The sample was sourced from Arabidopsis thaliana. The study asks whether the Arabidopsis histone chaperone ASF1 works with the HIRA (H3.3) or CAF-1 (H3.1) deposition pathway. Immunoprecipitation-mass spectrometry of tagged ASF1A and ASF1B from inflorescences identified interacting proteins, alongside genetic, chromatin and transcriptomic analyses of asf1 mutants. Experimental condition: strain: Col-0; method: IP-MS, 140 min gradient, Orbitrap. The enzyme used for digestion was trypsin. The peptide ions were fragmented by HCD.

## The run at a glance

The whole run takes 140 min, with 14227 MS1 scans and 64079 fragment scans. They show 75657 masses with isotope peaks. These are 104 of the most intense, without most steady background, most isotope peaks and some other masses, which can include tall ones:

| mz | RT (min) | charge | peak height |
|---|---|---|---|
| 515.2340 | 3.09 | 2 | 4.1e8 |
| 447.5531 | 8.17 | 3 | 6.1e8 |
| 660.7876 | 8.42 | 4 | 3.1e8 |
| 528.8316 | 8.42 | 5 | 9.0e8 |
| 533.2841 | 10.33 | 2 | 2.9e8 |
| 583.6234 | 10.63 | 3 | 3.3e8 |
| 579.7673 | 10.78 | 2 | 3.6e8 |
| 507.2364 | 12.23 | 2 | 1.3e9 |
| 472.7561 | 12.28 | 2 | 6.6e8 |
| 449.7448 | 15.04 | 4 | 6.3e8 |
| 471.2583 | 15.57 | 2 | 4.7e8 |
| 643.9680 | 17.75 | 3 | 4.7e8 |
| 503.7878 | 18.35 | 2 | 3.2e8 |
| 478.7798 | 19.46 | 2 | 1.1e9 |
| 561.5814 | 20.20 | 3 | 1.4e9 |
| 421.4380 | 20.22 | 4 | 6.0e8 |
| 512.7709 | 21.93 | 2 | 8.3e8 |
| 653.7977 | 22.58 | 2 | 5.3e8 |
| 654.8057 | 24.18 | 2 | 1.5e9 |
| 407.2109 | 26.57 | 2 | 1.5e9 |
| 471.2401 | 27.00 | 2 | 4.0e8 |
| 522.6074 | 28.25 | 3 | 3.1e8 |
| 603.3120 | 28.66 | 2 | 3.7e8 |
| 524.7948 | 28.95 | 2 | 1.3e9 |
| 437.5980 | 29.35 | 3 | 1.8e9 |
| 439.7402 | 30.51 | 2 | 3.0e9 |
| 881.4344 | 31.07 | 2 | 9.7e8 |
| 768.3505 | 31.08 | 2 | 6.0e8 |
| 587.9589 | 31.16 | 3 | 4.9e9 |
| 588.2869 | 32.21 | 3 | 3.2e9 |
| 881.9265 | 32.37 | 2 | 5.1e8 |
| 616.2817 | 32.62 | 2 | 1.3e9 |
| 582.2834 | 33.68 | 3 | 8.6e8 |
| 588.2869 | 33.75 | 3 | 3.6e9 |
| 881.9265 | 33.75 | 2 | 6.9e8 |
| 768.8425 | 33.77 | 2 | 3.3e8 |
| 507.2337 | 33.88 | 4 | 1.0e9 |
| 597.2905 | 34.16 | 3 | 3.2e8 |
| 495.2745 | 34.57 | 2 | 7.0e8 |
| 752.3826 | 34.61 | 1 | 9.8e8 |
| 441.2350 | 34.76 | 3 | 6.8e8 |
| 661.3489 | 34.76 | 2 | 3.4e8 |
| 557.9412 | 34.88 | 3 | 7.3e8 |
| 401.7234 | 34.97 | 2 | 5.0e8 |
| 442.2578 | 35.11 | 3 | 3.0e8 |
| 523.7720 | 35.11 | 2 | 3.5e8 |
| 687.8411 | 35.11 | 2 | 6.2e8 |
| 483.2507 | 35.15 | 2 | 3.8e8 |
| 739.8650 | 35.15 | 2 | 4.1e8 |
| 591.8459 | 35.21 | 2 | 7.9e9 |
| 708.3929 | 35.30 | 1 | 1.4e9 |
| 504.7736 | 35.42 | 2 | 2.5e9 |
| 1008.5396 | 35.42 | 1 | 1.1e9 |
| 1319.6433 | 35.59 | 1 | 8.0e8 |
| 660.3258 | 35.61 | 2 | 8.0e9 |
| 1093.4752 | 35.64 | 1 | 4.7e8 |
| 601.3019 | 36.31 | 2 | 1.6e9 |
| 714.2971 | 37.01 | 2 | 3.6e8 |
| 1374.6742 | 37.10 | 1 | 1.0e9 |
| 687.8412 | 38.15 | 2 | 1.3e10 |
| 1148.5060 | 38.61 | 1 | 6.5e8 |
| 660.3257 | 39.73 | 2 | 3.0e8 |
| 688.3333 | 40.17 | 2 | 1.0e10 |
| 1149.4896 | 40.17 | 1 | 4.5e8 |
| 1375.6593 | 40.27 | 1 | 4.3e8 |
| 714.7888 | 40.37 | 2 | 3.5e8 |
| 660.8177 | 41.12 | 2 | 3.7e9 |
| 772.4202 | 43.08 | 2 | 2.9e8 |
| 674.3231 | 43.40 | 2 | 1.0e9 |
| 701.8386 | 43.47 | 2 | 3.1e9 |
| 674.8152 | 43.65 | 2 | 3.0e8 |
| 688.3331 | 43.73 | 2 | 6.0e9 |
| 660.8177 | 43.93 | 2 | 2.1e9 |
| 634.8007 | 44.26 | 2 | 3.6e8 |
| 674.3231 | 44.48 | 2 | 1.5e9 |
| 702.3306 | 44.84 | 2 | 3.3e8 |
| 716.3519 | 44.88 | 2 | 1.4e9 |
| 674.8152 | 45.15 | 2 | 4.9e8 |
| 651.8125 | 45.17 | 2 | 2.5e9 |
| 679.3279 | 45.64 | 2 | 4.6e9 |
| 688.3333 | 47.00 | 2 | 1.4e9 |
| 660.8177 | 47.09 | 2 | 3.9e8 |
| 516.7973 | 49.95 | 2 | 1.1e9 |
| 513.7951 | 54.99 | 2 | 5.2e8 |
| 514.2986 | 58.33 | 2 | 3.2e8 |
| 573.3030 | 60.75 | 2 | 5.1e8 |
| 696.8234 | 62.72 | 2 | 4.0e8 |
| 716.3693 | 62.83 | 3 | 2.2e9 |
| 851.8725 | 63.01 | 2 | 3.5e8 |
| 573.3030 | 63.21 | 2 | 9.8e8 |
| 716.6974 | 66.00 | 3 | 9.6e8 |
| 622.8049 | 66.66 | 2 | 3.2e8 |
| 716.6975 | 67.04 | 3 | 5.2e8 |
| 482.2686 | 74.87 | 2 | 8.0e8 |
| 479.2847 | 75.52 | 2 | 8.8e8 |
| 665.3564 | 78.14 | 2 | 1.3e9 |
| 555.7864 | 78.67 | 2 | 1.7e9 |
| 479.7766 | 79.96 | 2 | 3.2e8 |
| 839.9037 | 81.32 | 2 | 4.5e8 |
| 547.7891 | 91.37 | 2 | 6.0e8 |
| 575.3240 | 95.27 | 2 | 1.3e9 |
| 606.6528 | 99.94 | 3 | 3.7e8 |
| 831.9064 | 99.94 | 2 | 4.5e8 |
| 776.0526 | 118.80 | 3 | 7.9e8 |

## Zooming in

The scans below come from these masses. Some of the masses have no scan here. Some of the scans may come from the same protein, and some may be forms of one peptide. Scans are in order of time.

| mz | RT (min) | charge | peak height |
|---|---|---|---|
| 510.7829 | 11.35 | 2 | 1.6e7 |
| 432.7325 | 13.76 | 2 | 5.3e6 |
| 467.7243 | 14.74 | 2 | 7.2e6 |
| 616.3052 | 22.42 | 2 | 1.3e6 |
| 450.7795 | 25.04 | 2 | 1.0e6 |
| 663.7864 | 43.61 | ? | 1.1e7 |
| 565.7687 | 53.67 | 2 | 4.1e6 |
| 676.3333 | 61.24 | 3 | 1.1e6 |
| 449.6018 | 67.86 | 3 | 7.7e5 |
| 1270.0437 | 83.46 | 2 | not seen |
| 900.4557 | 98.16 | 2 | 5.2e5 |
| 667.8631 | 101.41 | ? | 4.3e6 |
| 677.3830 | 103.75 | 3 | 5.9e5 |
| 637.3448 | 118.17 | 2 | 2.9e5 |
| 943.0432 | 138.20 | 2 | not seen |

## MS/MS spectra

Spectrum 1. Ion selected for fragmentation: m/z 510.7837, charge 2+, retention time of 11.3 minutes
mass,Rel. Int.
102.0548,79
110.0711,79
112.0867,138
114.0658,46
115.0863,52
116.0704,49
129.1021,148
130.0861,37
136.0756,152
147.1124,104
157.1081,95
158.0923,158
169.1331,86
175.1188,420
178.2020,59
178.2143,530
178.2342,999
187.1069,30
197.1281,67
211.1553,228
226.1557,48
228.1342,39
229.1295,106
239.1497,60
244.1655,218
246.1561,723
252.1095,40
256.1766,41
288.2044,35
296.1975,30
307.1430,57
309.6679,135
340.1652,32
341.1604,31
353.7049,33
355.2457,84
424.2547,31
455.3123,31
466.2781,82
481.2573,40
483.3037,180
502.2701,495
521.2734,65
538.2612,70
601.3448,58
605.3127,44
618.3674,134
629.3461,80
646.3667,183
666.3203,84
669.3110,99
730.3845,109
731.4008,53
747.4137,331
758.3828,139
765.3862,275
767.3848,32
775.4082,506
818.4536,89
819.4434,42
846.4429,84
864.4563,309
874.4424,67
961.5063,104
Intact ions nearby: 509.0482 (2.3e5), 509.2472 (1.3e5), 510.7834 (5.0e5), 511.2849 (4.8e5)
Call: RVVQYEAR
Estimated probability: 99%
Fragment assignments:
- immonium E, 102.0548
- immonium R-NH3, 112.0867
- immonium Y, 136.0756
- y1-H2O, 157.1081
- y1-NH3, 158.0923
- y1, 175.1188
- VQ internal, 228.1342
- y2-NH3, 229.1295
- b2-NH3, 239.1497
- y2, 246.1561
- b2, 256.1766
- b3, 355.2457
- b4-NH3, 466.2781
- b4, 483.3037
- prec-NH3^2, 502.2701
- y4, 538.2612
- a5, 618.3674
- b5-NH3, 629.3461
- b5, 646.3667
- y5, 666.3203
- a6, 747.4137
- b6-NH3, 758.3828
- y6, 765.3862
- b6, 775.4082
- a7, 818.4536
- b7, 846.4429
- y7, 864.4563

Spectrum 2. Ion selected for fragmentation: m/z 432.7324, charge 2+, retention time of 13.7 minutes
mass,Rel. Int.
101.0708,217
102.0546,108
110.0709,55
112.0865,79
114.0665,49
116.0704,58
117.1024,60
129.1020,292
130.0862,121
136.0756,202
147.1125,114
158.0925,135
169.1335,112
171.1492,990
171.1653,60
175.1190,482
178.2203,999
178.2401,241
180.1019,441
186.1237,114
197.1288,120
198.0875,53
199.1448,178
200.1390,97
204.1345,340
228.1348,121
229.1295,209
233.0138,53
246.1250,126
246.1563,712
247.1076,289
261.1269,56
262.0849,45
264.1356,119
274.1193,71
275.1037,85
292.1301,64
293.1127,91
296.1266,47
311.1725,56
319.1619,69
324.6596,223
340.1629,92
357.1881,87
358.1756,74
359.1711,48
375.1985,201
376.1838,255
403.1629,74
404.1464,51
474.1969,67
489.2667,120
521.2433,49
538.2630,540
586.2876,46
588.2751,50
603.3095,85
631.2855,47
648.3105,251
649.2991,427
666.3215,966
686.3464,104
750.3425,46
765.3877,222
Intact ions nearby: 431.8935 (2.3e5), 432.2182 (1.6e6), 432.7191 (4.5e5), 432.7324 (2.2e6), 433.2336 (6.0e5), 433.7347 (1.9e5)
Against scan 1, this peptide measures about 156.10 Da lighter. Shared peaks include that scan's y1, y2, y4, y5 and y6. Moved by the same mass: that scan's b3 to 199.1448 (b2 here).
Call: VVQYEAR
Estimated probability: 99%
Fragment assignments:
- immonium Q, 101.0708
- immonium E, 102.0546
- immonium R-NH3, 112.0865
- immonium Y, 136.0756
- y1-NH3, 158.0925
- a2, 171.1492
- y1, 175.1190
- b2, 199.1448
- VQ-CO internal, 200.1390
- VQ internal, 228.1348
- y2-NH3, 229.1295
- y2, 246.1563
- QY-CO internal, 264.1356
- YE-H2O internal, 275.1037
- QY internal, 292.1301
- YE internal, 293.1127
- y5-H2O^2, 324.6596
- y3-H2O, 357.1881
- y3-NH3, 358.1756
- y3, 375.1985
- y4, 538.2630
- y5-H2O, 648.3105
- y5-NH3, 649.2991
- y5, 666.3215
- y6, 765.3877

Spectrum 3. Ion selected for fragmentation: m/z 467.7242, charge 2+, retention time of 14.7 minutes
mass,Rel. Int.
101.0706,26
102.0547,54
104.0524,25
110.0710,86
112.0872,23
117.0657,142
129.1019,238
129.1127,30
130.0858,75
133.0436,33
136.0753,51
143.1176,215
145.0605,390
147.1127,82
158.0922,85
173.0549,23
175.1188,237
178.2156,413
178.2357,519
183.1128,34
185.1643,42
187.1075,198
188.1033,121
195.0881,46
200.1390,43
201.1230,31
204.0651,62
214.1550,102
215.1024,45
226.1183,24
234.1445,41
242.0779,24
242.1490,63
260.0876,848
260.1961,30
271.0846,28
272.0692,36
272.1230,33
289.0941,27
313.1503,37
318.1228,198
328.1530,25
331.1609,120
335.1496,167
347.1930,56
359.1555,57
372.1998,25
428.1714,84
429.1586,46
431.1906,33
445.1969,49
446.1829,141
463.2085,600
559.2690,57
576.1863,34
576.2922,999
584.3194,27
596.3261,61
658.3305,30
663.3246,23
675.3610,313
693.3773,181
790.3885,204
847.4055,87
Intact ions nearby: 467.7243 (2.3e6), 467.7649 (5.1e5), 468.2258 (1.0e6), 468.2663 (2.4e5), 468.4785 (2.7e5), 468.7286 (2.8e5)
Call: SGDVIQC(+57.02)R
Estimated probability: 99%
Fragment assignments:
- immonium Q, 101.0706
- immonium R-NH3, 112.0872
- a2, 117.0657
- immonium R, 129.1127
- immonium C(cam), 133.0436
- b2, 145.0605
- y1-NH3, 158.0922
- GD internal, 173.0549
- y1, 175.1188
- DV-CO internal, 187.1075
- IQ-CO internal, 214.1550
- DV internal, 215.1024
- b3-H2O, 242.0779
- IQ internal, 242.1490
- b3, 260.0876
- GDV internal, 272.1230
- QC(+57.02) internal, 289.0941
- y2-NH3, 318.1228
- a4, 331.1609
- y2, 335.1496
- b4, 359.1555
- y3-H2O, 445.1969
- y3-NH3, 446.1829
- y3, 463.2085
- y4-NH3, 559.2690
- y4, 576.2922
- y5-NH3, 658.3305
- y5, 675.3610
- y6, 790.3885
- y7, 847.4055

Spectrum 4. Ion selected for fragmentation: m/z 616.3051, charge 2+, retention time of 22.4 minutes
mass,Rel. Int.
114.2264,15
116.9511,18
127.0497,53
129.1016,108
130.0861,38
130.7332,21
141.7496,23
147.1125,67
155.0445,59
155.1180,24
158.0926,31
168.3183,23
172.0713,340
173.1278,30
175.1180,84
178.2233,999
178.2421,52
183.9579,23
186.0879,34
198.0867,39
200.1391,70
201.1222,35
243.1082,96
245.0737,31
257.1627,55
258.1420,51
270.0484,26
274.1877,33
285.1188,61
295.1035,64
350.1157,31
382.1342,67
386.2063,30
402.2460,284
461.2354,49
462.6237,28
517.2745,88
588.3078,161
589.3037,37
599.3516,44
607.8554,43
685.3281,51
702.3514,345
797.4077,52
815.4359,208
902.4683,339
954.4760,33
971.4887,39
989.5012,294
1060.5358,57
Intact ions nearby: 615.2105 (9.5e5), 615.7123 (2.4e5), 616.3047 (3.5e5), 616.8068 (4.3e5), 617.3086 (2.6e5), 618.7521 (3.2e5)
Call: GNASSLNADGAVR
Estimated probability: 99%
Fragment assignments:
- b2-NH3, 155.0445
- y1-NH3, 158.0926
- b2, 172.0713
- SL-CO internal, 173.1278
- y1, 175.1180
- NA internal, 186.0879
- SL internal, 201.1222
- b3, 243.1082
- y2-NH3, 257.1627
- y2, 274.1877
- y4, 402.2460
- y5, 517.2745
- y6, 588.3078
- y7-NH3, 685.3281
- y7, 702.3514
- y8, 815.4359
- y9, 902.4683
- y10-H2O, 971.4887
- y10, 989.5012
- y11, 1060.5358

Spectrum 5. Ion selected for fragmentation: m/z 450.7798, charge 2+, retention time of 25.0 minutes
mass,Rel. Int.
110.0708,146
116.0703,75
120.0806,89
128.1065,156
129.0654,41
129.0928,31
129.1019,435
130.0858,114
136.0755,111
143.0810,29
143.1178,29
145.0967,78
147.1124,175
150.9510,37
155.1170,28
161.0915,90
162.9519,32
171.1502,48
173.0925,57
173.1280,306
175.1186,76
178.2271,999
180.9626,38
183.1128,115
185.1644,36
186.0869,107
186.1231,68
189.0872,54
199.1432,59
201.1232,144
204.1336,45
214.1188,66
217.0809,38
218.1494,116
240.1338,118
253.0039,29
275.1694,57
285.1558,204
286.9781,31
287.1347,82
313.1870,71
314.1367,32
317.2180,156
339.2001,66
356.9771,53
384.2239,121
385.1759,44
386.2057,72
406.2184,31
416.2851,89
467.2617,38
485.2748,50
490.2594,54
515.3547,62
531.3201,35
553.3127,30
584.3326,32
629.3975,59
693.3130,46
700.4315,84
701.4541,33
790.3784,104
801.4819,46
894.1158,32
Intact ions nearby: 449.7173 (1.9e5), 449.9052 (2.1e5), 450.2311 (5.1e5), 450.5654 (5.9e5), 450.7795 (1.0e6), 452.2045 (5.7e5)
Call: VTANVVVAK
Estimated probability: 99%
Fragment assignments:
- y1-H2O, 129.1019
- y1-NH3, 130.0858
- y1, 147.1124
- a2, 173.1280
- b2-H2O, 183.1128
- b2, 201.1232
- y2, 218.1494
- ANV internal, 285.1558
- TAN internal, 287.1347
- NVV internal, 313.1870
- y3, 317.2180
- ANVV internal, 384.2239
- b4, 386.2057
- y4, 416.2851
- b5-H2O, 467.2617
- b5, 485.2748
- y5, 515.3547
- b6, 584.3326
- y6, 629.3975
- y7, 700.4315
- y8, 801.4819

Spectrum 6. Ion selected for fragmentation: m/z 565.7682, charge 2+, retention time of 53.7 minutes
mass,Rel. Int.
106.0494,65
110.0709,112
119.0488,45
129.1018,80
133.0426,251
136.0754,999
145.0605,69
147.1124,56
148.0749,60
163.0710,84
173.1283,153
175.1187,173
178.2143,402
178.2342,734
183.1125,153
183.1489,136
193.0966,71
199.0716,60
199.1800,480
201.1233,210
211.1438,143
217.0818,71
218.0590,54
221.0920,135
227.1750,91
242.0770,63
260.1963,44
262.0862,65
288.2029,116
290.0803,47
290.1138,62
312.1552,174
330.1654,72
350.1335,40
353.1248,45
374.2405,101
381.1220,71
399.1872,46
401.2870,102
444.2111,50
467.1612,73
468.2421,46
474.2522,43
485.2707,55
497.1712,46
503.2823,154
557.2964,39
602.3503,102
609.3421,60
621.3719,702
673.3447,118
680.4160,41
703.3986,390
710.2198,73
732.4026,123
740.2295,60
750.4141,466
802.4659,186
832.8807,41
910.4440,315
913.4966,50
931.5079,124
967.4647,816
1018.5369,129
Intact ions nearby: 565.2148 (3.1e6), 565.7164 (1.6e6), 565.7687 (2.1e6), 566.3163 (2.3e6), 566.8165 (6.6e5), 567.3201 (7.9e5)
Call: YGC(+57.02)EGYILR
Estimated probability: 99%
Fragment assignments:
- immonium C(cam), 133.0426
- immonium Y, 136.0754
- y1, 175.1187
- a2, 193.0966
- IL-CO internal, 199.1800
- GC(+57.02) internal, 218.0590
- b2, 221.0920
- IL internal, 227.1750
- C(+57.02)E-CO internal, 262.0862
- y2, 288.2029
- C(+57.02)E internal, 290.0803
- EGY internal, 350.1335
- a3, 353.1248
- b3, 381.1220
- y3, 401.2870
- y5, 621.3719
- y6-H2O, 732.4026
- y6, 750.4141
- y7, 910.4440
- y8, 967.4647
Likely co-fragmented peptide: LSEVTVENLK (2+, m/z 566.32): y1 147.1124, b2 201.1233, y2 260.1963, b3 330.1654, y3 374.2405, y4 503.2823, y5 602.3503, y6 703.3986, y7 802.4659, y8 931.5079, y9 1018.5369

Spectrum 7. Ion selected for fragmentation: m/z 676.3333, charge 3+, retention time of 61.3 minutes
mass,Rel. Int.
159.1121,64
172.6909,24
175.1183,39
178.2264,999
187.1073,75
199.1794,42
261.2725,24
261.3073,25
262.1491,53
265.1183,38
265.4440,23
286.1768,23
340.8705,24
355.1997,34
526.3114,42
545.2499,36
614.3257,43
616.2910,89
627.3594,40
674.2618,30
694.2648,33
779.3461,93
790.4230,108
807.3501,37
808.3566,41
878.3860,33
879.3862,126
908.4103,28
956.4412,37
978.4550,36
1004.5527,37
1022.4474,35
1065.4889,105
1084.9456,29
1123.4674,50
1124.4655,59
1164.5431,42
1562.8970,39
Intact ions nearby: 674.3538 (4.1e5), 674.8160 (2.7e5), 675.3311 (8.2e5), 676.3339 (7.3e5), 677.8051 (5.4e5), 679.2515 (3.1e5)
Call: C(+57.02)RIDAYQDTLYTHTLR at M+1
Estimated probability: 99%
Fragment assignments:
- y1, 175.1183
- y4, 526.3114
- b4, 545.2499
- b5, 616.2910
- y5, 627.3594
- b6, 779.3461
- y6, 790.4230
- y8, 1004.5527
- b8, 1022.4474
- b9, 1123.4674
- b9 isotope, 1124.4655

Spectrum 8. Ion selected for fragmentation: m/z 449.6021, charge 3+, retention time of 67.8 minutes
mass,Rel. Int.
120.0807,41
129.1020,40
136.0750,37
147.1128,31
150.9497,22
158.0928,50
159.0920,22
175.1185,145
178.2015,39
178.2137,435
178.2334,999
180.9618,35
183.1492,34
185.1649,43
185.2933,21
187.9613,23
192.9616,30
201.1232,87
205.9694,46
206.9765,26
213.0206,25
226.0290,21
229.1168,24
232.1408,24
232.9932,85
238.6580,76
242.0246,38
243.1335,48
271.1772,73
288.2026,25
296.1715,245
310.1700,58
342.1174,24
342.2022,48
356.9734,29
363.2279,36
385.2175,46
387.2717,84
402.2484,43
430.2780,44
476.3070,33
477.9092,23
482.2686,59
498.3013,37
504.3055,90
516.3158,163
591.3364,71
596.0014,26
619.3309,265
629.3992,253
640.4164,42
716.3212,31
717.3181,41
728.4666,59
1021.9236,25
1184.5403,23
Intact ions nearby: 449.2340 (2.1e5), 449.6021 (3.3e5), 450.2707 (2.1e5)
Call: DLRPHVLEVLR
Estimated probability: 99%
Fragment assignments:
- y1-NH3, 158.0928
- y1, 175.1185
- a2, 201.1232
- b2, 229.1168
- y2-NH3, 271.1772
- y2, 288.2026
- b5^2, 310.1700
- VLE internal, 342.2022
- b3, 385.2175
- y3, 387.2717
- b4, 482.2686
- y4-H2O, 498.3013
- LRPH internal, 504.3055
- y4, 516.3158
- a5, 591.3364
- b5, 619.3309
- y5, 629.3992
- y6, 728.4666

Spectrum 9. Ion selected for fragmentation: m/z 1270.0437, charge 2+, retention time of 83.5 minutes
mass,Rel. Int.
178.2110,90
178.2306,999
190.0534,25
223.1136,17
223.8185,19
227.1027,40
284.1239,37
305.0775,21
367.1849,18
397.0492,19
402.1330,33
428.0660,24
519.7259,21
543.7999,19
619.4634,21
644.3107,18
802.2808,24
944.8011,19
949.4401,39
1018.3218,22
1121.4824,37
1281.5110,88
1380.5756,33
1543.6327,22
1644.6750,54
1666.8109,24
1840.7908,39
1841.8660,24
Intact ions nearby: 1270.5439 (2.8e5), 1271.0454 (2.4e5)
Call: (+42.01)-M(+15.99)DPAPEPVTYVC(+57.02)GDC(+57.02)GQENTLK
Estimated probability: 90%
Fragment assignments:
- b1, 190.0534
- DPA internal, 284.1239
- b2, 305.0775
- b3, 402.1330
- y8, 949.4401
- y10, 1121.4824
- y11, 1281.5110
- y12, 1380.5756
- y13, 1543.6327
- y14, 1644.6750
- y16, 1840.7908

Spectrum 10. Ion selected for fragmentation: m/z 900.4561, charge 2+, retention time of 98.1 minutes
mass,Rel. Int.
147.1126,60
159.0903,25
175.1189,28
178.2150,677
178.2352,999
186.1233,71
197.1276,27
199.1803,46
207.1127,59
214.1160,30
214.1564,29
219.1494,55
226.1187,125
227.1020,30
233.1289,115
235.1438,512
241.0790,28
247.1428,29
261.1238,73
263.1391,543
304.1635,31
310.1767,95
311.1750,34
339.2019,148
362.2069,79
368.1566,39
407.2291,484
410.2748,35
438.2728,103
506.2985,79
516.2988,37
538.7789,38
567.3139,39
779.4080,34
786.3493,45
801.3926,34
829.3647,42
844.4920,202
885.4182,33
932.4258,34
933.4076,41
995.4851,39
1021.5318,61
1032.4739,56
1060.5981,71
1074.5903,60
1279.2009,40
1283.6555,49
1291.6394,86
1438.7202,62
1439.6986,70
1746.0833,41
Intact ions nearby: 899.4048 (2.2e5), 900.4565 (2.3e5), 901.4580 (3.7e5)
Call: VYVFGC(+57.02)TEPQLVPYK
Estimated probability: 99%
Fragment assignments:
- y1, 147.1126
- a2, 235.1438
- b2, 263.1391
- VFG internal, 304.1635
- y2, 310.1767
- PQL internal, 339.2019
- b3, 362.2069
- y3, 407.2291
- PQLV internal, 438.2728
- y4, 506.2985
- y7, 844.4920
- y9, 1074.5903
- y11, 1291.6394
- y12, 1438.7202

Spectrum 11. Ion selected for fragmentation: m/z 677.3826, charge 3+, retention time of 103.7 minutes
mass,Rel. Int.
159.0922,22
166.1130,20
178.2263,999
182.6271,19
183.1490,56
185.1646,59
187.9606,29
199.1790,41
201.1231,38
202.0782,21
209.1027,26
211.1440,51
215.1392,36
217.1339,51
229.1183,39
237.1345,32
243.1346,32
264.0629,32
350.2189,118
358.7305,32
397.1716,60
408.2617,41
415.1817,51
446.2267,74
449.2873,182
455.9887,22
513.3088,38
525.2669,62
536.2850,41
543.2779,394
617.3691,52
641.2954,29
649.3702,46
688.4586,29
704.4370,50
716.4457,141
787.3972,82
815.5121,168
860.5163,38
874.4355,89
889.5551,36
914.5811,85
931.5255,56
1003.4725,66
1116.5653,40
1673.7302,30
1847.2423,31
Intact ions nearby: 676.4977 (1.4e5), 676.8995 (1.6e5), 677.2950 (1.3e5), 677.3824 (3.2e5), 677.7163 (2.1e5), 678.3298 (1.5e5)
Call: IVHVPAVVVIESPFPPSDK
Estimated probability: 99%
Fragment assignments:
- a2, 185.1646
- IE-CO internal, 215.1392
- VH internal, 237.1345
- IE internal, 243.1346
- b3, 350.2189
- b7^2, 358.7305
- PPSD internal, 397.1716
- b8^2, 408.2617
- y4, 446.2267
- b4, 449.2873
- y5-H2O, 525.2669
- y5, 543.2779
- b6, 617.3691
- PFPPSD internal, 641.2954
- b7, 716.4457
- y7, 787.3972
- b8, 815.5121
- y8, 874.4355
- b9, 914.5811
- y9, 1003.4725
- y10, 1116.5653

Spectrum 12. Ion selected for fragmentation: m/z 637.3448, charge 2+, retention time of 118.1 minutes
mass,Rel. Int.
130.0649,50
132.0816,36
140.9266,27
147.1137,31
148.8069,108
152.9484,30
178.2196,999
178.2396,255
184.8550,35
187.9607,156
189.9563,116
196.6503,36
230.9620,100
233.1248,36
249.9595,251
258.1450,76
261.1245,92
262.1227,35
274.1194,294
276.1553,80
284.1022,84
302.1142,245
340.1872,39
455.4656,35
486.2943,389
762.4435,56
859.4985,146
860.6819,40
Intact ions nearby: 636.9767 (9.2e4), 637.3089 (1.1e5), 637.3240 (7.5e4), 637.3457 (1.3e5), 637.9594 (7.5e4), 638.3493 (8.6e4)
Call: DWLPYIPIEK
Estimated probability: 99%
Fragment assignments:
- y1, 147.1137
- y2-H2O, 258.1450
- a2, 274.1194
- y2, 276.1553
- b2-H2O, 284.1022
- b2, 302.1142
- PIE internal, 340.1872
- y4, 486.2943
- y6, 762.4435
- y7, 859.4985

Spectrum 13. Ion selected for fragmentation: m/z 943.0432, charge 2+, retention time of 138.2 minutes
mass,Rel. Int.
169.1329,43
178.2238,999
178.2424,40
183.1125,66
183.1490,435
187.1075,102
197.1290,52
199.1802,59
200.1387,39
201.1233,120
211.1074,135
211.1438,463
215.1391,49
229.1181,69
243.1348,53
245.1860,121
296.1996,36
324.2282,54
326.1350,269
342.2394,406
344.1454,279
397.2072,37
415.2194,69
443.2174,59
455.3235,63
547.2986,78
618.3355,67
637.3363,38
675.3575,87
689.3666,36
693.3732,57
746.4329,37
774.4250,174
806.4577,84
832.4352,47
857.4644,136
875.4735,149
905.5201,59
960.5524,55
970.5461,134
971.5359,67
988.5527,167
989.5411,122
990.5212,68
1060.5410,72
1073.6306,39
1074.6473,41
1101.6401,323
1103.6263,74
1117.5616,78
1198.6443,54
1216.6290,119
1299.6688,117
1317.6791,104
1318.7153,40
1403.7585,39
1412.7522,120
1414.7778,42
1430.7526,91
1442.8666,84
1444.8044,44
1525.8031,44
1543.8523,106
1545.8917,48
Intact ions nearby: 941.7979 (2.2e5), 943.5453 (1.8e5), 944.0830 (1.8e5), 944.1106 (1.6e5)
Call: EVDVPVVGGHAGVTILPLL
Estimated probability: 99%
Fragment assignments:
- a2, 201.1233
- b2-H2O, 211.1074
- b2, 229.1181
- y2, 245.1860
- y3-H2O, 324.2282
- b3-H2O, 326.1350
- y3, 342.2394
- b3, 344.1454
- a4, 415.2194
- b4, 443.2174
- y4, 455.3235
- PVVGGH internal, 547.2986
- b11, 1060.5410
- b12, 1117.5616
- b13, 1216.6290
- b14-H2O, 1299.6688
- b14, 1317.6791
- b15-H2O, 1412.7522
- b15, 1430.7526
- y15, 1442.8666
- b16, 1543.8523

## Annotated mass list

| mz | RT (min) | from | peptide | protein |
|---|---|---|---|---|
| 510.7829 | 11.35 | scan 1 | RVVQYEAR | NRPB12 |
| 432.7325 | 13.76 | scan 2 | VVQYEAR | NRPB12 |
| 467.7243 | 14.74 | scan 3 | SGDVIQC(+57.02)R | NRPB12 |
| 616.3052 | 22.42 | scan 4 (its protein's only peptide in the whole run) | GNASSLNADGAVR | KAKU4 (rests on one peptide) |
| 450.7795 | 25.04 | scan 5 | VTANVVVAK | PME18 |
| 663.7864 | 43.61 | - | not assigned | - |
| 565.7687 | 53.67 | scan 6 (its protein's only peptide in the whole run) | YGC(+57.02)EGYILR | RH57 (rests on one peptide) |
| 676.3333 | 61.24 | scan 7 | C(+57.02)RIDAYQDTLYTHTLR at M+1 | PME18 |
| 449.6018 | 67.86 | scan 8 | DLRPHVLEVLR | T1N6.14 protein (Q9LQ83) |
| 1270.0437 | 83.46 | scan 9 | (+42.01)-M(+15.99)DPAPEPVTYVC(+57.02)GDC(+57.02)GQENTLK | NRPB12 |
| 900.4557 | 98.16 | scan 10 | VYVFGC(+57.02)TEPQLVPYK | HIT4 |
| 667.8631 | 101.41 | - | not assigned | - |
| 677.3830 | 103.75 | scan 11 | IVHVPAVVVIESPFPPSDK | HIT4 |
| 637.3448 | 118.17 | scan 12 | DWLPYIPIEK | HIT4 |
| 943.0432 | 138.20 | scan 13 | EVDVPVVGGHAGVTILPLL | PMDH2 |

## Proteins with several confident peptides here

- Scans 1, 2, 3 and 9: 4 peptides of DNA-directed RNA polymerases II, IV and V subunit 12 (NRPB12, Q9FLM8). These scans cover residues 1-30 and 44-51 of its 51 residues.
- Scans 5 and 7: 2 peptides of Pectinesterase/pectinesterase inhibitor 18 (PME18, Q1JPL7). These scans cover residues 243-251 and 367-382 of its 557 residues.
- Scans 10, 11 and 12: 3 peptides of Protein HEAT INTOLERANT 4 (HIT4, A2RVJ8). These scans cover residues 192-206, 211-229 and 251-260 of its 434 residues.